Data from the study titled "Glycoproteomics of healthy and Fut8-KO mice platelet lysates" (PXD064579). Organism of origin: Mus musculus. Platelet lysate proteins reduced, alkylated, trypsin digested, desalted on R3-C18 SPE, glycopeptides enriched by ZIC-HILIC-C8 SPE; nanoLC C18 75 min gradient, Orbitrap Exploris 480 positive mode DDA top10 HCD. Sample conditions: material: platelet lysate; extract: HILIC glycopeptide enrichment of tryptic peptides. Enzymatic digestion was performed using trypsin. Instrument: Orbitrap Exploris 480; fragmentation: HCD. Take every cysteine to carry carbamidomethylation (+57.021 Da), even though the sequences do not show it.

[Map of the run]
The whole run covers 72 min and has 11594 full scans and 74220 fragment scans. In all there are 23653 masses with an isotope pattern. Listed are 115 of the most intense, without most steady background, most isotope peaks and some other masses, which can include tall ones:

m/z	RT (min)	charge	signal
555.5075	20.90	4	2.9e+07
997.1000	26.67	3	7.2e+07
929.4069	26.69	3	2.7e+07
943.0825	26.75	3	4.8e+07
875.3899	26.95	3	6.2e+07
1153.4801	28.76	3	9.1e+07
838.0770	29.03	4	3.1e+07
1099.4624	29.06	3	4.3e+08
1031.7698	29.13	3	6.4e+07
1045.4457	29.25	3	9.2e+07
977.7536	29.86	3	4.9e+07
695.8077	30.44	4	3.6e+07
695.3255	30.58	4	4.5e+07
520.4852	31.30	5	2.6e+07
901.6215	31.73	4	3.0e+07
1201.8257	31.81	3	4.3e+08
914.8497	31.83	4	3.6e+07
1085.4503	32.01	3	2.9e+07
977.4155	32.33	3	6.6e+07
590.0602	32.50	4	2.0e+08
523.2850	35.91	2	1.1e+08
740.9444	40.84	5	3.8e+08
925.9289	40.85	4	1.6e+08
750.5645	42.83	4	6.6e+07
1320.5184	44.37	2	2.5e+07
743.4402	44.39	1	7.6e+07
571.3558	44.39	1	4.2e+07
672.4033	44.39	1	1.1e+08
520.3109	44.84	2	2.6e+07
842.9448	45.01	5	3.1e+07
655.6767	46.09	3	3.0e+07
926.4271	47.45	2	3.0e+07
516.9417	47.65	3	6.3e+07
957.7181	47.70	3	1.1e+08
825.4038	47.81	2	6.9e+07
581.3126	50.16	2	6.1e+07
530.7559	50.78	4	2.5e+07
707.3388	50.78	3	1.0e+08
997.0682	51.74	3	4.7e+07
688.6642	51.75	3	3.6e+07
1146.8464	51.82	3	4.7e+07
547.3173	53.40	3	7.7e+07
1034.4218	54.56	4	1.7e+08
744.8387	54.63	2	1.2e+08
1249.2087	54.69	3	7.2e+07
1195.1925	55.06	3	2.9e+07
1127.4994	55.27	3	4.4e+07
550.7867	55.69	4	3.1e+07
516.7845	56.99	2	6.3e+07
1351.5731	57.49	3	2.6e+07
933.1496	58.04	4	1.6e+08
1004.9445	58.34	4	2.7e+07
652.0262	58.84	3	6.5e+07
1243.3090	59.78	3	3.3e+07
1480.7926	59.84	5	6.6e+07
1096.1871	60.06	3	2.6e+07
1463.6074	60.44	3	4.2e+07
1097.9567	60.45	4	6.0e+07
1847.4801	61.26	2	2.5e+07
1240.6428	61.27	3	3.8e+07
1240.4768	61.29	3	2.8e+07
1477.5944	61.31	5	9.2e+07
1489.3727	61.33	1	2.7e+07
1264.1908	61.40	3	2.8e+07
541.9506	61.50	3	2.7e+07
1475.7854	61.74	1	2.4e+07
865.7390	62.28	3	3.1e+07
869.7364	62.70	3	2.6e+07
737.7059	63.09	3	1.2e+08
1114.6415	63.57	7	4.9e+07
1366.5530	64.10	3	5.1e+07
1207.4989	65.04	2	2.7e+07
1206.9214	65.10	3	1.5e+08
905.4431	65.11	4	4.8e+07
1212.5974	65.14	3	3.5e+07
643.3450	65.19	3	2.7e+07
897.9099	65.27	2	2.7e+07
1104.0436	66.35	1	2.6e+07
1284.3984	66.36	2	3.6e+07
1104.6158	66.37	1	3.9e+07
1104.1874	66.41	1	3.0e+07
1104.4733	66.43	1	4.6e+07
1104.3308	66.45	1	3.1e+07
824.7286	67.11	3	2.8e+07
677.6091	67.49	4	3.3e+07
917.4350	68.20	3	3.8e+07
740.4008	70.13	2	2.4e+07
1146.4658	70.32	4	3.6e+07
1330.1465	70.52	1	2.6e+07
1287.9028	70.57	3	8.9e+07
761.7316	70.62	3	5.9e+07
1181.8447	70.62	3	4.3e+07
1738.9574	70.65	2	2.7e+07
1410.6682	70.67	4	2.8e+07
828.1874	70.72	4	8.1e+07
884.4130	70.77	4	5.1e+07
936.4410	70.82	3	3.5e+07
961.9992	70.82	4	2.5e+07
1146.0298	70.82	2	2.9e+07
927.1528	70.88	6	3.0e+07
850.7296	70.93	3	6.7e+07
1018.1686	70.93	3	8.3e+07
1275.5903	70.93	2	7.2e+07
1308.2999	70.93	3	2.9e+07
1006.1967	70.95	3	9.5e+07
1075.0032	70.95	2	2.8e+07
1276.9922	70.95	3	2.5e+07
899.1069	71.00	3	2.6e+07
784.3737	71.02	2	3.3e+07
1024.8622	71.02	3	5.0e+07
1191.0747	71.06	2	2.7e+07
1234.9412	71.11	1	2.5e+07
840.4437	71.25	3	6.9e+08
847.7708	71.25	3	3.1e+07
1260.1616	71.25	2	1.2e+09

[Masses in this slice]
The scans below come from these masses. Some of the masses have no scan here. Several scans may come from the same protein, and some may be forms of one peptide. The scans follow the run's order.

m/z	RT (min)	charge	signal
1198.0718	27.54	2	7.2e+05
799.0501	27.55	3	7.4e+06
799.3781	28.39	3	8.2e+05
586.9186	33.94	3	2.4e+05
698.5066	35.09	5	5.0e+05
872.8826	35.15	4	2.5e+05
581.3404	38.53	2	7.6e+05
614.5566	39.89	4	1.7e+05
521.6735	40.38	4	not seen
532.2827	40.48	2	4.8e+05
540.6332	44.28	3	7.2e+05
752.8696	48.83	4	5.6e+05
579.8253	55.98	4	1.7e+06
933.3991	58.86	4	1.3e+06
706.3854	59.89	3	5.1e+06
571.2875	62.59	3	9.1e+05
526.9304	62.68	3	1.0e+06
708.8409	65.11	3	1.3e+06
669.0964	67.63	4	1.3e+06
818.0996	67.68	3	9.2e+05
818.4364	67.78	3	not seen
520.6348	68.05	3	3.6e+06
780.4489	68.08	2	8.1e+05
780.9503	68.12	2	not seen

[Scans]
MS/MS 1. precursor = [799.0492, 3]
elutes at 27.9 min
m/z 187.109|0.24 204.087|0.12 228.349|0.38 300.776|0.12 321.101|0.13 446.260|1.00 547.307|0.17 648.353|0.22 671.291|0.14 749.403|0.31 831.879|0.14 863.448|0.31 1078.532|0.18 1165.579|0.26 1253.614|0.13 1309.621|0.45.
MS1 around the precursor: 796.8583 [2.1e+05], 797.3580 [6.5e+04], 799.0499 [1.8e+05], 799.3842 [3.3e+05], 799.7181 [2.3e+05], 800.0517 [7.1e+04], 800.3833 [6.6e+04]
Peptide candidates: {"SVQTNSVQNQGSSSQNTTTPTTK": "probable"}
From: Inverted formin-2 (Inf2, E9QLA5)
Peaks accounted for: y4 at 446.260 | y5 at 547.307 | y6 at 648.353 | y7 at 749.403 | y8 at 863.448 | y10 at 1078.532 | y11 at 1165.579 | y13 at 1309.621 | b2 at 187.109 | y16-NH3++ at 831.879

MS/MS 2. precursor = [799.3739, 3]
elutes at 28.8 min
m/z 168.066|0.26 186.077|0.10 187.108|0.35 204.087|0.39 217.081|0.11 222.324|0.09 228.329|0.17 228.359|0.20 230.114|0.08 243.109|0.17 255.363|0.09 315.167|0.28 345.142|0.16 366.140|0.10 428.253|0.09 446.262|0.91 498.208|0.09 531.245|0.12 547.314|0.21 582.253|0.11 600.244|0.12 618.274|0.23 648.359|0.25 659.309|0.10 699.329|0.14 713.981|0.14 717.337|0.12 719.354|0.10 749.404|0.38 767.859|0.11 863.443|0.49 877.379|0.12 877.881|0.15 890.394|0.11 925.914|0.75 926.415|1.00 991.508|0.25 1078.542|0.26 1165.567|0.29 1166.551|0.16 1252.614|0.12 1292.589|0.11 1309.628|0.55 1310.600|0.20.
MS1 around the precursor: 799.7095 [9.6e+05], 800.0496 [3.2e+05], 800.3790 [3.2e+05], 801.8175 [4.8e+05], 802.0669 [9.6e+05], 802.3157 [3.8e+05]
Compared with scan 1, this peptide measures about 0.97 Da heavier. Recurring here: that scan's y4, y5, y6, y7, y8, y10, y11 and y13.
Peptide candidates: {"SVQTN[Deamidated]SVQNQGSSSQNTTTPTTK": "probable"}
From: Inverted formin-2 (Inf2, E9QLA5)
Peaks accounted for: y4 at 446.262 | y5 at 547.314 | y6 at 648.359 | y7 at 749.404 | y8 at 863.443 | y9 at 991.508 | y10 at 1078.542 | y11 at 1165.567 | y12 at 1252.614 | y13 at 1309.628 | y14++ at 719.354 | b2 at 187.108 | b3 at 315.167 | b5 at 531.245 | b6 at 618.274 | b7 at 717.337 | y4-H2O at 428.253 | y13-NH3 at 1292.589 | y15-NH3++ at 767.859 | b7-H2O at 699.329 | internal TN[Deamidated] at 217.081 | internal QT at 230.114 | internal QN at 243.109 | internal QTN[Deamidated] at 345.142

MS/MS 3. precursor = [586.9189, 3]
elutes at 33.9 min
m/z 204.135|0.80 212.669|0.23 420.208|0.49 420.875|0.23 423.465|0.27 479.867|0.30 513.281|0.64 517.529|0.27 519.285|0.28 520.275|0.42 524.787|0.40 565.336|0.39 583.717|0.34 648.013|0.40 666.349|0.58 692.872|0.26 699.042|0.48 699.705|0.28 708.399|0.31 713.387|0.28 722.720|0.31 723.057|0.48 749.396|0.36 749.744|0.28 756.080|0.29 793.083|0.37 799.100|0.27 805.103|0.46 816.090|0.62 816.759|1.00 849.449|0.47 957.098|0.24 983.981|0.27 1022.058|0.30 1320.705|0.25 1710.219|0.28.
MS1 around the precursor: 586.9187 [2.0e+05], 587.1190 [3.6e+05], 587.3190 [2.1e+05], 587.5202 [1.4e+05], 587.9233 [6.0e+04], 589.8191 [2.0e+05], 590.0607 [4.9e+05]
Peptide candidates: no peptide assigned

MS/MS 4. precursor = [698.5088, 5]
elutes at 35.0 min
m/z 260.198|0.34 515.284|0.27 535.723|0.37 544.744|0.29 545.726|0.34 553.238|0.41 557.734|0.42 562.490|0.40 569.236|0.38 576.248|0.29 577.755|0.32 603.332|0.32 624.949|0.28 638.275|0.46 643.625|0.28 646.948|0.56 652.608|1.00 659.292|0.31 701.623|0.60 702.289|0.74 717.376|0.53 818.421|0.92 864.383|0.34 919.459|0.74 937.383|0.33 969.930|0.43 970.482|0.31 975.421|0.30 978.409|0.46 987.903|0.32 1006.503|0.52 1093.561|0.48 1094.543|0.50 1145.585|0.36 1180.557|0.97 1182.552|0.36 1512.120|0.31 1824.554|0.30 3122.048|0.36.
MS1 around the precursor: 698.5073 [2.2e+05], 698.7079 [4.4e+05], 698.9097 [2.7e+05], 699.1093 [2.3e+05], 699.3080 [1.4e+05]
Peptide candidates: {"EQHQHSDLDSNQTHSAGTM[Oxidation]TSSSSTTNIDDLK": "probable"}
From: Cytoskeleton-associated protein 5 (Ckap5, A2AGT5)
Peaks accounted for: y2 at 260.198 | y5 at 603.332 | y6 at 717.376 | y7 at 818.421 | y8 at 919.459 | y9 at 1006.503 | y11 at 1180.557 | b8 at 975.421 | b9++ at 545.726 | b14+++ at 553.238 | y17-NH3++ at 864.383 | b18-H2O++ at 978.409

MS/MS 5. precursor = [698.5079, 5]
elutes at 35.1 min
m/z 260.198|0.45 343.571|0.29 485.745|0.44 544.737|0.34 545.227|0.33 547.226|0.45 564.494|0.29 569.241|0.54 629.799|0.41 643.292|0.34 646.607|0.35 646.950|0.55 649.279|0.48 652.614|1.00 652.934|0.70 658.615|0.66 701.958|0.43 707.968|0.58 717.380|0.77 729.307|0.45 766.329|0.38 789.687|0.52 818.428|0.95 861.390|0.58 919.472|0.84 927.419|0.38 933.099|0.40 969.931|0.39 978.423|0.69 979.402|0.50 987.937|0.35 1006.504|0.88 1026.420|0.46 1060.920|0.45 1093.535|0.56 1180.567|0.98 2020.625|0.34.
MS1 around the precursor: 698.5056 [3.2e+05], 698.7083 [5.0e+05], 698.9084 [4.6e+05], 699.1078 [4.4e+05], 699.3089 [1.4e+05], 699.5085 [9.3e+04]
Same precursor as scan 4 and at about the same time. Shared peaks include that scan's y2, y6, y7, y8, y9 and y11.
Peptide candidates: {"EQHQHSDLDSNQTHSAGTM[Oxidation]TSSSSTTNIDDLK": "probable"}
From: Cytoskeleton-associated protein 5 (Ckap5, A2AGT5)
Peaks accounted for: y2 at 260.198 | y6 at 717.380 | y7 at 818.428 | y8 at 919.472 | y9 at 1006.504 | y10 at 1093.535 | y11 at 1180.567 | b18+++ at 658.615 | b6-H2O at 729.307 | b18-H2O++ at 978.423

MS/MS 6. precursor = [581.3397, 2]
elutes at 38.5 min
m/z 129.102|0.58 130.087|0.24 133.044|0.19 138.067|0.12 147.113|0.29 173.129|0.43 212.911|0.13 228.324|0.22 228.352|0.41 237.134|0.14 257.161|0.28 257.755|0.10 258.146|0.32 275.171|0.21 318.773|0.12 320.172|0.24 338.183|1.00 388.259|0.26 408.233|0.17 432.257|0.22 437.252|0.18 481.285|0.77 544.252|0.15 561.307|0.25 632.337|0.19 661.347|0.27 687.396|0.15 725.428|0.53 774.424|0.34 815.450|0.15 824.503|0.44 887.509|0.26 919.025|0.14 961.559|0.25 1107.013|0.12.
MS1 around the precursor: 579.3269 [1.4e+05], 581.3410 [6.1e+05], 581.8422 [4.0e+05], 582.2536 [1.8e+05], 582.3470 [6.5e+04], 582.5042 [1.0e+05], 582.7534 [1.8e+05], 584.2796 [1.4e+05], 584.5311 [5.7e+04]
Peptide candidates: {"SLHVSHILQK": "confident"}
From: Glia-derived nexin (Serpine2, Q07235)
Peaks accounted for: y1 at 147.113 | y2 at 275.171 | y3 at 388.259 | y6 at 725.428 | y7 at 824.503 | y8 at 961.559 | y8++ at 481.285 | b3 at 338.183 | b4 at 437.252 | b6 at 661.347 | b7 at 774.424 | b8 at 887.509 | y1-H2O at 129.102 | y1-NH3 at 130.087 | y2-H2O at 257.161 | y2-NH3 at 258.146 | b3-H2O at 320.172 | a2 at 173.129 | internal HV at 237.134

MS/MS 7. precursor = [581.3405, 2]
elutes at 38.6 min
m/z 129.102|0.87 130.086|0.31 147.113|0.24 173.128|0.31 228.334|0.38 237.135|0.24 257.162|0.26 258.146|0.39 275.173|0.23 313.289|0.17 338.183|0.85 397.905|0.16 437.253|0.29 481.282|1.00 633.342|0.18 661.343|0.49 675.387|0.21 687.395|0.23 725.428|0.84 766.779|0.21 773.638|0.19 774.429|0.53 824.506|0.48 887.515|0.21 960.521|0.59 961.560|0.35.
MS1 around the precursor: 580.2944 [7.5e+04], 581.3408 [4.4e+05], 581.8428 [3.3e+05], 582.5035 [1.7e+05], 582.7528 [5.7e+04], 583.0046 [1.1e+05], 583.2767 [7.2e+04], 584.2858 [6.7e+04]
Same precursor as scan 6 and at about the same time. Recurring here: that scan's b7, b8, y1, y2, y6, y7, y8 and y8++.
Peptide candidates: {"SLHVSHILQK": "confident"}
From: Glia-derived nexin (Serpine2, Q07235)
Peaks accounted for: y1 at 147.113 | y2 at 275.173 | y6 at 725.428 | y7 at 824.506 | y8 at 961.560 | y8++ at 481.282 | b3 at 338.183 | b4 at 437.253 | b6 at 661.343 | b7 at 774.429 | b8 at 887.515 | y1-H2O at 129.102 | y1-NH3 at 130.086 | y2-H2O at 257.162 | y2-NH3 at 258.146 | a2 at 173.128 | internal HV at 237.135

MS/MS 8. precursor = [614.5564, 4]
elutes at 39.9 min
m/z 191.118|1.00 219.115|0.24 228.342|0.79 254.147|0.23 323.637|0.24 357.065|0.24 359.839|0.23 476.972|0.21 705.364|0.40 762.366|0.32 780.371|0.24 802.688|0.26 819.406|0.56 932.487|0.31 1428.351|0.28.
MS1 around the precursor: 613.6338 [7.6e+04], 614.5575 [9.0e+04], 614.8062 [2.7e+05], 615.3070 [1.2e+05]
Peptide candidates: {"AFEGQAHSGKGPAGVELNSM[Oxidation]QPVK": "possible"}
From: Solute carrier family 2, facilitated glucose transporter member 3 (Slc2a3, P32037), if the peptide is right
Peaks accounted for: y6 at 705.364 | y7 at 819.406 | y8 at 932.487 | b2 at 219.115 | b16++ at 762.366 | a2 at 191.118

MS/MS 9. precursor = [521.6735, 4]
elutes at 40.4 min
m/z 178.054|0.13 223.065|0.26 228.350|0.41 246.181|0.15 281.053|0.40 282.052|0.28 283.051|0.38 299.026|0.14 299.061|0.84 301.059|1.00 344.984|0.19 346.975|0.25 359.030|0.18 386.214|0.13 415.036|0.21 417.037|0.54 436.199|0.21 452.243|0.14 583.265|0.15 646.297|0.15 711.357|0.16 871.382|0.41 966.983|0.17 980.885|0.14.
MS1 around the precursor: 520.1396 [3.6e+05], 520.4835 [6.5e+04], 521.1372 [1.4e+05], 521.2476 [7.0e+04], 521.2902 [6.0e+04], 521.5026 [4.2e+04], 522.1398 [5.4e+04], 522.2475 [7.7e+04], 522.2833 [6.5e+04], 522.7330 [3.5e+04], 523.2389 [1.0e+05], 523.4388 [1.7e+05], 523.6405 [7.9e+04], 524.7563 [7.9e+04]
Peptide candidates: unidentified

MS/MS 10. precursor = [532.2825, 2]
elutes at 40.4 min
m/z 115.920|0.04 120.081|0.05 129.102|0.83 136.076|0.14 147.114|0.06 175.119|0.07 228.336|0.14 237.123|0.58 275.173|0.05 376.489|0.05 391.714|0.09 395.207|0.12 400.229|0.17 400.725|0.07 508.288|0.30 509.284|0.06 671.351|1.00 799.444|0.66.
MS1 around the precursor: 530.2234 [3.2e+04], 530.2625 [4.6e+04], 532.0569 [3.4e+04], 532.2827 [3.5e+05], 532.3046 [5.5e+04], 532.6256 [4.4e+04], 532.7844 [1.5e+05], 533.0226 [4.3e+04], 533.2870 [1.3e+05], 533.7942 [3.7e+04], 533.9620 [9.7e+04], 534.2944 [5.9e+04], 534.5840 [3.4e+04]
Peptide candidates: {"TYKYLYGR": "confident"}
From: Ras suppressor protein 1 (Rsu1, Q01730)
Peaks accounted for: y1 at 175.119 | y3 at 395.207 | y4 at 508.288 | y5 at 671.351 | y6 at 799.444 | y6++ at 400.229 | y6-NH3++ at 391.714 | a2 at 237.123 | immonium Y at 136.076

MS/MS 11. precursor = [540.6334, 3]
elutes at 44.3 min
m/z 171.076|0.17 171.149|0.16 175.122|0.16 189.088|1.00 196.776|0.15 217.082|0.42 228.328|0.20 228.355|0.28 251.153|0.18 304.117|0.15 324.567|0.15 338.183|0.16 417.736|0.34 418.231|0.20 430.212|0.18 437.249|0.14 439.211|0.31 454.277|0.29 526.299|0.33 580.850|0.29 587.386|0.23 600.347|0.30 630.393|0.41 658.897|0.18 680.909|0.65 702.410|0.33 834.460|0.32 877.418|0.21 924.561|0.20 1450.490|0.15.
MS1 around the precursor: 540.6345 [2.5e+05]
Peptide candidates: {"SESLHVSHILQK[Carbamyl]AK": "unlikely", "SESLHVSHILQKAK[Carbamyl]": "unlikely"}
The peaks do not settle the modification site.
From: Glia-derived nexin (Serpine2, Q07235), if the peptide is right
Peaks accounted for under the best match: y5 at 630.393 | y11++ at 658.897 | y12++ at 702.410 | b2 at 217.082 | b3 at 304.117 | b8 at 877.418 | b8++ at 439.211 | b8-H2O++ at 430.212 | a2 at 189.088 | internal SLH at 338.183 | internal SLHV at 437.249

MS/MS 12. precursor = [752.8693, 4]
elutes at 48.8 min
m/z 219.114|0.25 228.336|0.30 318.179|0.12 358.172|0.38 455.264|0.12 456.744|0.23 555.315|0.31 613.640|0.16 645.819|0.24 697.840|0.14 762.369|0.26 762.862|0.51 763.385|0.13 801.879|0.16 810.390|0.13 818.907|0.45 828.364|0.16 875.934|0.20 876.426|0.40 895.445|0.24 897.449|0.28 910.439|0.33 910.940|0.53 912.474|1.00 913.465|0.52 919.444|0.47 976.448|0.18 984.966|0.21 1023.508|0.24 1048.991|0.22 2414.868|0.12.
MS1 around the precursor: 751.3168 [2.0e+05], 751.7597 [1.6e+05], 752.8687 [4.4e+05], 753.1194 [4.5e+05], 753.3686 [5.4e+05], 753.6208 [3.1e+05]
Peptide candidates: {"AFEGQAHSGKGPAGVELNSMQPVKETPGNA": "probable"}
From: Solute carrier family 2, facilitated glucose transporter member 3 (Slc2a3, P32037)
Peaks accounted for: y4 at 358.172 | y9 at 912.474 | y9++ at 456.744 | b2 at 219.114 | b8 at 828.364 | b15++ at 697.840 | b16++ at 762.369 | b17++ at 818.907 | b18++ at 875.934 | b19++ at 919.444 | b20++ at 984.966 | b21++ at 1048.991 | y9-NH3 at 895.445 | y10-NH3 at 1023.508 | b17-NH3++ at 810.390 | b19-H2O++ at 910.439 | b19-NH3++ at 910.940 | b20-NH3++ at 976.448 | internal PVKET at 555.315

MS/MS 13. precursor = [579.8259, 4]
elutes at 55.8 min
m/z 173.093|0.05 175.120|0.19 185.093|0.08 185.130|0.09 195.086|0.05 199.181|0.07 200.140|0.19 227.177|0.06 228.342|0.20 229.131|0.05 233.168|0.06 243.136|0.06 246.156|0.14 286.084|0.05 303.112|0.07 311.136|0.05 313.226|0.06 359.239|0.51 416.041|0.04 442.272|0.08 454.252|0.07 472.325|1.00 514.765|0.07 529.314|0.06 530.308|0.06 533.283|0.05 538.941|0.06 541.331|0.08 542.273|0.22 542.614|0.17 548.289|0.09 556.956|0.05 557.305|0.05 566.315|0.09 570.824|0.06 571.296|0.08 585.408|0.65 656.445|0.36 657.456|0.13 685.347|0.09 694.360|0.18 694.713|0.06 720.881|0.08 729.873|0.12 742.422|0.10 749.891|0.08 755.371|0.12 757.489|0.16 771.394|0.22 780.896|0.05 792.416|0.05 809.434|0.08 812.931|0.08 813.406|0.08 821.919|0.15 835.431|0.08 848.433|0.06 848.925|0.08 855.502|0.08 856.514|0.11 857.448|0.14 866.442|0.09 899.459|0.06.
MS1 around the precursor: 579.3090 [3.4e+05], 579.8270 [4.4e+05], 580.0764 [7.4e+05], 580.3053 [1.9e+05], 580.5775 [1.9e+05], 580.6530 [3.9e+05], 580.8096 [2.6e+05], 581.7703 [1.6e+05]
Peptide candidates: {"AKIEVSEDGTKASAATTAILIAR": "confident"}
From: Glia-derived nexin (Serpine2, Q07235)
Peaks accounted for: y1 at 175.120 | y2 at 246.156 | y3 at 359.239 | y4 at 472.325 | y5 at 585.408 | y6 at 656.445 | y7 at 757.489 | b2 at 200.140 | b3 at 313.226 | b4 at 442.272 | b5 at 541.331 | b14++ at 694.360 | b15++ at 729.873 | b18++ at 866.442 | y2-NH3 at 229.131 | b11-NH3++ at 571.296 | b14-H2O++ at 685.347 | b15-H2O++ at 720.881 | b16-H2O++ at 771.394 | b17-H2O++ at 821.919 | b18-H2O++ at 857.448 | internal AT at 173.093 | internal AI at 185.130 | internal IL-CO at 199.181 | internal IL at 227.177 | internal IE at 243.136

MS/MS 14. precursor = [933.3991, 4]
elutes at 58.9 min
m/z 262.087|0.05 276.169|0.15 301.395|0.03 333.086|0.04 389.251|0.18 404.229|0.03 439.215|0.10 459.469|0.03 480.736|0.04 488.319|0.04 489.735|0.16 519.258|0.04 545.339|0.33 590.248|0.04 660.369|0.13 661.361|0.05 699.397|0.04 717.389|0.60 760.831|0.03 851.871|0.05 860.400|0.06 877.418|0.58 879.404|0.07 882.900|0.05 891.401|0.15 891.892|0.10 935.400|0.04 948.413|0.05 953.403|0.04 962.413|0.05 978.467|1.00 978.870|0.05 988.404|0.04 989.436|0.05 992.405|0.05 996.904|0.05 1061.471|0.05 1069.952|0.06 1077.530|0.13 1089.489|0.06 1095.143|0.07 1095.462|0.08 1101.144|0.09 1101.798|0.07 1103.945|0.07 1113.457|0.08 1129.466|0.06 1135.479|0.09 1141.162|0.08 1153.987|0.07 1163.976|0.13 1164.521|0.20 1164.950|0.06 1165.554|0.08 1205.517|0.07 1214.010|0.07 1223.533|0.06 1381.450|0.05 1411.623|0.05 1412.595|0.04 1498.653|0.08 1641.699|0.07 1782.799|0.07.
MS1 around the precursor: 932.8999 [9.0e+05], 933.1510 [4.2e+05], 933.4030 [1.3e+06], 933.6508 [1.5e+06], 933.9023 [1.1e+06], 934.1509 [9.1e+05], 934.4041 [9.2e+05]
Peptide candidates: none found

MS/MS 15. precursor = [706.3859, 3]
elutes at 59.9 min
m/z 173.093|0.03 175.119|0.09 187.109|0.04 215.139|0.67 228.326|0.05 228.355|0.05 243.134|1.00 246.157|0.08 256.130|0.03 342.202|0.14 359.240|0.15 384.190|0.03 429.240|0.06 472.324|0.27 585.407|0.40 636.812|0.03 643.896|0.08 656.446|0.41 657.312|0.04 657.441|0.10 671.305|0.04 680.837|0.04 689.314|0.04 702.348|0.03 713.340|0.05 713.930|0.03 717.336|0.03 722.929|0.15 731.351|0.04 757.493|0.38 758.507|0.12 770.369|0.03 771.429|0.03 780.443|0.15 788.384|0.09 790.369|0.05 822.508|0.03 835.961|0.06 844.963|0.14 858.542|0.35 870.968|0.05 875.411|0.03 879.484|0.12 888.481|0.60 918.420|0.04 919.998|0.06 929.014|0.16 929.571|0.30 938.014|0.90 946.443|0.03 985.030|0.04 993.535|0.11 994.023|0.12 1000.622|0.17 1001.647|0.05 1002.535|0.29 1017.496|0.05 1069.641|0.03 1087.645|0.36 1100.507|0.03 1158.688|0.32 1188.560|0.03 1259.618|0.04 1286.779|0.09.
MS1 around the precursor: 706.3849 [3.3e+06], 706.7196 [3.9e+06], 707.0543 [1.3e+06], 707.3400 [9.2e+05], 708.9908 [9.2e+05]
Compared with scan 13, this peptide measures about 199.14 Da lighter. Recurring here: that scan's y1, y2, y3, y4, y5, y6 and y7. Shifted by that mass: that scan's b4 to 243.134 (b2 here), b5 to 342.202 (b3 here).
Peptide candidates: {"IEVSEDGTKASAATTAILIAR": "confident"}
From: Glia-derived nexin (Serpine2, Q07235)
Peaks accounted for: y1 at 175.119 | y2 at 246.157 | y3 at 359.240 | y4 at 472.324 | y5 at 585.407 | y6 at 656.446 | y7 at 757.493 | y8 at 858.542 | y9 at 929.571 | y10 at 1000.622 | y11 at 1087.645 | y12 at 1158.688 | y13 at 1286.779 | y13++ at 643.896 | y15++ at 722.929 | y16++ at 780.443 | y17++ at 844.963 | y18++ at 888.481 | y19++ at 938.014 | y20++ at 1002.535 | b2 at 243.134 | b3 at 342.202 | b4 at 429.240 | b13 at 1259.618 | b14++ at 680.837 | b15++ at 731.351 | y11-H2O at 1069.641 | y15-H2O++ at 713.930 | y16-H2O++ at 771.429 | y17-H2O++ at 835.961 | y18-H2O++ at 879.484 | y19-H2O++ at 929.014 | y20-H2O++ at 993.535 | y20-NH3++ at 994.023 | b11-NH3 at 1100.507 | a2 at 215.139 | internal AT at 173.093 | internal VS at 187.109

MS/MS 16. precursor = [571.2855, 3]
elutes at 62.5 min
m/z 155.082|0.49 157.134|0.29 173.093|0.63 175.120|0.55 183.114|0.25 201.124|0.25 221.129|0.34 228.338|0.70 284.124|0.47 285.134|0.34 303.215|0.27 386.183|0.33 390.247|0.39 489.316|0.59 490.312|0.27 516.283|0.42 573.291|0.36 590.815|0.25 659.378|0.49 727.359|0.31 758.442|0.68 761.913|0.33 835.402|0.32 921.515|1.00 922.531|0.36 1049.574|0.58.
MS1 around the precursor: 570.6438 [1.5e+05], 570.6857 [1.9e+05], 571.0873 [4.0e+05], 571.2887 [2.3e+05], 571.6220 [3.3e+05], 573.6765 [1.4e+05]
Peptide candidates: {"ATEVMMQYVENLKR": "probable"}
From: Inositol 1,4,5-triphosphate receptor associated 1 (Irag1, Q9WUX5)
Peaks accounted for: y1 at 175.120 | y2 at 303.215 | y5 at 659.378 | y6 at 758.442 | y7 at 921.515 | y8 at 1049.574 | y9++ at 590.815 | b2 at 173.093 | y8-H2O++ at 516.283 | b2-H2O at 155.082 | b3-H2O at 284.124

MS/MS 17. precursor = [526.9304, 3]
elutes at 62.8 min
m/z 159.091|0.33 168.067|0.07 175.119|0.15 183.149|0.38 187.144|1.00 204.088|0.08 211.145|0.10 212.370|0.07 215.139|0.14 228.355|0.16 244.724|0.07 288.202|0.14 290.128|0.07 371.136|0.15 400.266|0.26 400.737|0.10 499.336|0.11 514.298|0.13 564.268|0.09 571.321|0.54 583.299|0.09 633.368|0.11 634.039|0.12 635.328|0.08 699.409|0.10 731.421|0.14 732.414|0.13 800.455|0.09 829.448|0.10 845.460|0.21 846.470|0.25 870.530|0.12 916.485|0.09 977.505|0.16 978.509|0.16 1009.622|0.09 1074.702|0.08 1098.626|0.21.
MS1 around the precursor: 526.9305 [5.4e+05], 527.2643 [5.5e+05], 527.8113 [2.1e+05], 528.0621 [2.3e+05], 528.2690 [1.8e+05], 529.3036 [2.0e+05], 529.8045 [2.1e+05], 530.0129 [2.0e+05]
Peptide candidates: {"TIDSWMNTMVPKR": "confident"}
From: Glia-derived nexin (Serpine2, Q07235)
Peaks accounted for: y1 at 175.119 | y3 at 400.266 | y4 at 499.336 | y6 at 731.421 | y7 at 845.460 | b2 at 215.139 | a2 at 187.144 | immonium W at 159.091

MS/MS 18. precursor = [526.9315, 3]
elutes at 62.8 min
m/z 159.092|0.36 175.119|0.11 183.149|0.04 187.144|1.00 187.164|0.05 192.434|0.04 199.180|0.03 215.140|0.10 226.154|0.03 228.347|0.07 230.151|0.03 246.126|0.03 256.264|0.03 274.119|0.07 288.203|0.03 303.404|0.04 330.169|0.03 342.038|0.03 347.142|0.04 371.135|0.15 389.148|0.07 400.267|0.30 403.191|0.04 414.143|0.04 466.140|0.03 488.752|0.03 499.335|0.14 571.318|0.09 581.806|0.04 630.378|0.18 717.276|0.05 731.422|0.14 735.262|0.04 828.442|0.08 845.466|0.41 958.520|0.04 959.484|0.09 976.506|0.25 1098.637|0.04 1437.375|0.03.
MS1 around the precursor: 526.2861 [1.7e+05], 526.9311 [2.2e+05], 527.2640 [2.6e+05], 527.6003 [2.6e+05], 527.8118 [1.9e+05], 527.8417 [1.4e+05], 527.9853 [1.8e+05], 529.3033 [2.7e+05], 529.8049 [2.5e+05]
The same precursor as scan 17 and at about the same time. Shared peaks include scan 17's b2, y1, y3, y4, y6 and y7.
Peptide candidates: {"TIDSWMNTMVPKR": "confident"}
From: Glia-derived nexin (Serpine2, Q07235)
Peaks accounted for: y1 at 175.119 | y3 at 400.267 | y4 at 499.335 | y5 at 630.378 | y6 at 731.422 | y7 at 845.466 | y8 at 976.506 | y8++ at 488.752 | b2 at 215.140 | b3 at 330.169 | y7-NH3 at 828.442 | y8-NH3 at 959.484 | a2 at 187.144 | internal PK at 226.154 | internal SW-CO at 246.126 | internal SW at 274.119 | internal MNT at 347.142 | internal DSW-H2O at 371.135 | internal DSW at 389.148 | immonium W at 159.092

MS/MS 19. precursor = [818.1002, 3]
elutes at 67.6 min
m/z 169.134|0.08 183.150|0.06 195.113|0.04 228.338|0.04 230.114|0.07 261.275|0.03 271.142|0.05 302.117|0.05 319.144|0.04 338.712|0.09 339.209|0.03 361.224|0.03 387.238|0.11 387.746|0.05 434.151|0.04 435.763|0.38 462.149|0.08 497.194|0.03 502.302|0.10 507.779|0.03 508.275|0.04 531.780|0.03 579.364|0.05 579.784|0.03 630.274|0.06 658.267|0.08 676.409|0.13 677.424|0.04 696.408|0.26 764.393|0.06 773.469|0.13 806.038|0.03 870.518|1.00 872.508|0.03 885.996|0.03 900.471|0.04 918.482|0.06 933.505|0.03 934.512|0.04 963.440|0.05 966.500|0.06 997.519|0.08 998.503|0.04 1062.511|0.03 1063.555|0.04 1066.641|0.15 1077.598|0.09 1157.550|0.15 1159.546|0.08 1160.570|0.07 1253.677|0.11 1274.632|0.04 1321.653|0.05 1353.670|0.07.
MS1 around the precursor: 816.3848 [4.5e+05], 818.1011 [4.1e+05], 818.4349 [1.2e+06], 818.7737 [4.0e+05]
Peptide candidates: {"TQPPPPPPLPGM[Oxidation]CPVPPPPPLPR": "probable"}
From: Inverted formin-2 (Inf2, E9QLA5)
Peaks accounted for: y5 at 579.364 | y6 at 676.409 | y6++ at 338.712 | y7 at 773.469 | y7++ at 387.238 | y8 at 870.518 | y8++ at 435.763 | y10 at 1066.641 | y14++ at 764.393 | y18++ at 966.500 | y20++ at 1063.555 | b2 at 230.114 | y18-CH4SO++ at 934.512 | internal PP at 195.113 | internal PGM[Oxidation] at 302.117 | internal PGM[Oxidation]C at 462.149 | internal PPPPL at 502.302 | internal PGM[Oxidation]CPV at 658.267

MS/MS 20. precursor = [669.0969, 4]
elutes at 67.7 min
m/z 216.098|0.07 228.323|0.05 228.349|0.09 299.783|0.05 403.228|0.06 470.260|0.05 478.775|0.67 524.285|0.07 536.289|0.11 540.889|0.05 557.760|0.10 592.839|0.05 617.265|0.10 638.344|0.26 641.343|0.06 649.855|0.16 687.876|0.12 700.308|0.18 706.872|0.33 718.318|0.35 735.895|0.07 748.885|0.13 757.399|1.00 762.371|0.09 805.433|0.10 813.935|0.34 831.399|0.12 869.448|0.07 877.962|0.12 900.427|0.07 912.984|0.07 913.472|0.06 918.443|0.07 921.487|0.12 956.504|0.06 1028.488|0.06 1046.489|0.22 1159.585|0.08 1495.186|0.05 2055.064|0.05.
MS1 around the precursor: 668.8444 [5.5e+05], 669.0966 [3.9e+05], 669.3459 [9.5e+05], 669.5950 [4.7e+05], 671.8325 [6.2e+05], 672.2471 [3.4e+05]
Peptide candidates: {"KACADATLSQITNNIDPVGRIQMR picked at isotope +1": "probable"}
From: Guanine nucleotide-binding protein G(I)/G(S)/G(T) subunit beta-1 (Gnb1, P62874)
Peaks accounted for: y8++ at 478.775 | y9++ at 536.289 | y10++ at 592.839 | y11++ at 649.855 | y12++ at 706.872 | y13++ at 757.399 | y14++ at 813.935 | y15++ at 877.962 | y16++ at 921.487 | b6 at 617.265 | b7 at 718.318 | b8 at 831.399 | b9 at 918.443 | b10 at 1046.489 | b11 at 1159.585 | y8-NH3++ at 470.260 | y11-NH3++ at 641.343 | y13-NH3++ at 748.885 | y14-NH3++ at 805.433 | y15-NH3++ at 869.448 | y16-NH3++ at 912.984 | b7-H2O at 700.308 | b9-H2O at 900.427 | b10-H2O at 1028.488 | internal SQ at 216.098

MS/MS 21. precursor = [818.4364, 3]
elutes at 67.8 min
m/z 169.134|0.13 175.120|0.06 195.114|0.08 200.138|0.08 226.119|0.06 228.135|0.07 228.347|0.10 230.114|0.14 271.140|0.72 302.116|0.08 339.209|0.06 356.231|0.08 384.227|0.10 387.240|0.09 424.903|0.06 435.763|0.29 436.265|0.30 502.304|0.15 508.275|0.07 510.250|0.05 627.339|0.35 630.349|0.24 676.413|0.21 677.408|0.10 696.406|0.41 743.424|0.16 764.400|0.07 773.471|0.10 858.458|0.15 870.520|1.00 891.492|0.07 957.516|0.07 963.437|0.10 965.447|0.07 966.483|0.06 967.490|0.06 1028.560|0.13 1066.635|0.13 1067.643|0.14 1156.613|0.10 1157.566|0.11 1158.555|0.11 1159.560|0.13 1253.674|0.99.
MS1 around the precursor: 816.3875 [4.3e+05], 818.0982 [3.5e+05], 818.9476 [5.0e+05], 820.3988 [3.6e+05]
Peptide candidates: {"TQPPPPPPLPGM[Oxidation]CPVPPPPPLPR picked at isotope +1": "likely", "TQPPPPPPLP[Oxidation]GMCPVPPPPPLPR picked at isotope +1": "unlikely"}
The peaks do not settle the modification site.
From: Inverted formin-2 (Inf2, E9QLA5)
Peaks accounted for under the best match: y1 at 175.120 | y6 at 676.413 | y7 at 773.471 | y7++ at 387.240 | y8 at 870.520 | y8++ at 435.763 | y10 at 1066.635 | y14++ at 764.400 | b2 at 230.114 | internal PGM[Oxidation] at 302.116 | internal PPPPL at 502.304 | y8++ M+1 at 436.265 | y10 M+1 at 1067.643

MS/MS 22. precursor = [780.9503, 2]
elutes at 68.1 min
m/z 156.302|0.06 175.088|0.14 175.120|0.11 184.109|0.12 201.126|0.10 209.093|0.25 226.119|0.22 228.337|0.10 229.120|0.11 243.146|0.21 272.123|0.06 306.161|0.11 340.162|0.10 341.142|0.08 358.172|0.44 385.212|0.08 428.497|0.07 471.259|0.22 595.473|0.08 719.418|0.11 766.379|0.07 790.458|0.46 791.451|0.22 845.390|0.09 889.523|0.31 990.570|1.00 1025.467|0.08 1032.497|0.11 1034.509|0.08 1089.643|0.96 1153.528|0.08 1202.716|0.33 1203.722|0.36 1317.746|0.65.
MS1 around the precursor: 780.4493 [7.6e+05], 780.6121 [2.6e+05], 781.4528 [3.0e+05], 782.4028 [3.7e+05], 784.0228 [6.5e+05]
Peptide candidates: {"NKDIVTVANAVFLR picked at isotope +1": "confident"}
From: Glia-derived nexin (Serpine2, Q07235)
Peaks accounted for: y1 at 175.120 | y6 at 719.418 | y7 at 790.458 | y8 at 889.523 | y9 at 990.570 | y10 at 1089.643 | y11 at 1202.716 | y12 at 1317.746 | b2 at 243.146 | b3 at 358.172 | b4 at 471.259 | b2-NH3 at 226.119 | b3-H2O at 340.162 | b3-NH3 at 341.142 | internal DI at 229.120 | y11 M+1 at 1203.722

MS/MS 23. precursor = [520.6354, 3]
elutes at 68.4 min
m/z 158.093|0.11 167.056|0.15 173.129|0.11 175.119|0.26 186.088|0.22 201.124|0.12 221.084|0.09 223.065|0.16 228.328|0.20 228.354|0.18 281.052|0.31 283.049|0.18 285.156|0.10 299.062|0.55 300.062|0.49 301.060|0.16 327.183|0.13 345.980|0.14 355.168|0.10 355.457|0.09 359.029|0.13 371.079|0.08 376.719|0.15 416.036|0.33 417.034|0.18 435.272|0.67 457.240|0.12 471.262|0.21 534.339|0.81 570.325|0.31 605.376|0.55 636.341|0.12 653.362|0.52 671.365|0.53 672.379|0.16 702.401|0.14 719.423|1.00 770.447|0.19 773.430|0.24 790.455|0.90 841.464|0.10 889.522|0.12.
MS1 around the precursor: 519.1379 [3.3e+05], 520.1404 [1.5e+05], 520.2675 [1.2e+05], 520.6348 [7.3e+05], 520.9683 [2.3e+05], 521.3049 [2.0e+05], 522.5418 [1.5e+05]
Peptide candidates: {"NKDIVTVANAVFLR": "confident"}
From: Glia-derived nexin (Serpine2, Q07235)
Peaks accounted for: y1 at 175.119 | y3 at 435.272 | y4 at 534.339 | y5 at 605.376 | y6 at 719.423 | y7 at 790.455 | y8 at 889.522 | b4 at 471.262 | b5 at 570.325 | b6 at 671.365 | b7 at 770.447 | b8 at 841.464 | y1-NH3 at 158.093 | y6-NH3 at 702.401 | y7-NH3 at 773.430 | b6-H2O at 653.362 | b6-H2O++ at 327.183 | b7-H2O++ at 376.719 | internal VT-CO at 173.129 | internal AN at 186.088 | internal VT at 201.124 | internal VAN at 285.156

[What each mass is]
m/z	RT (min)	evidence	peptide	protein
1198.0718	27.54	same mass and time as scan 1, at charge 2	SVQTNSVQNQGSSSQNTTTPTTK	Inf2
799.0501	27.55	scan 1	SVQTNSVQNQGSSSQNTTTPTTK	Inf2
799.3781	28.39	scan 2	SVQTN[Deamidated]SVQNQGSSSQNTTTPTTK	Inf2
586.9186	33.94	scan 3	unlabelled	-
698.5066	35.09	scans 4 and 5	EQHQHSDLDSNQTHSAGTM[Oxidation]TSSSSTTNIDDLK	Ckap5
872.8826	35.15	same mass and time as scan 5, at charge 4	EQHQHSDLDSNQTHSAGTM[Oxidation]TSSSSTTNIDDLK	Ckap5
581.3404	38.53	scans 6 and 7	SLHVSHILQK	Serpine2
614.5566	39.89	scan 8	AFEGQAHSGKGPAGVELNSM[Oxidation]QPVK (uncertain)	Slc2a3, if the peptide is right
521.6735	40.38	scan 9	unlabelled	-
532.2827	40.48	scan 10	TYKYLYGR	Rsu1
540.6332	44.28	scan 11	SESLHVSHILQK[Carbamyl]AK (only a guess)	Serpine2, if the peptide is right
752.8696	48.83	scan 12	AFEGQAHSGKGPAGVELNSMQPVKETPGNA	Slc2a3
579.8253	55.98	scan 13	AKIEVSEDGTKASAATTAILIAR	Serpine2
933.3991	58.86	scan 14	unlabelled	-
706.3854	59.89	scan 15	IEVSEDGTKASAATTAILIAR	Serpine2
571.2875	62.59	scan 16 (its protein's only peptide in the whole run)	ATEVMMQYVENLKR	Irag1 (rests on one peptide)
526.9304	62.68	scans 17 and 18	TIDSWMNTMVPKR	Serpine2
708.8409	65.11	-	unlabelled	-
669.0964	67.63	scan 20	KACADATLSQITNNIDPVGRIQMR picked at isotope +1	Gnb1
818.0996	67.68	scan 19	TQPPPPPPLPGM[Oxidation]CPVPPPPPLPR	Inf2
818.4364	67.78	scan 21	TQPPPPPPLPGM[Oxidation]CPVPPPPPLPR picked at isotope +1 (site uncertain)	Inf2
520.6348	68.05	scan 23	NKDIVTVANAVFLR	Serpine2
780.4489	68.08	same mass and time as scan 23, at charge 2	NKDIVTVANAVFLR	Serpine2
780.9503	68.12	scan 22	NKDIVTVANAVFLR picked at isotope +1	Serpine2

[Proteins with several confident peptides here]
- Scans 1, 2, 19 and 21: 2 peptides of Inverted formin-2 (Inf2, E9QLA5). These scans cover residues 359-381 and 523-545 of its 1271 residues.
- Scans 6, 7, 13, 15, 17, 18, 22 and 23: 5 peptides of Glia-derived nexin (Serpine2, Q07235). These scans cover residues 104-117, 276-288 and 332-364 of its 397 residues. Scan 11 may belong here too.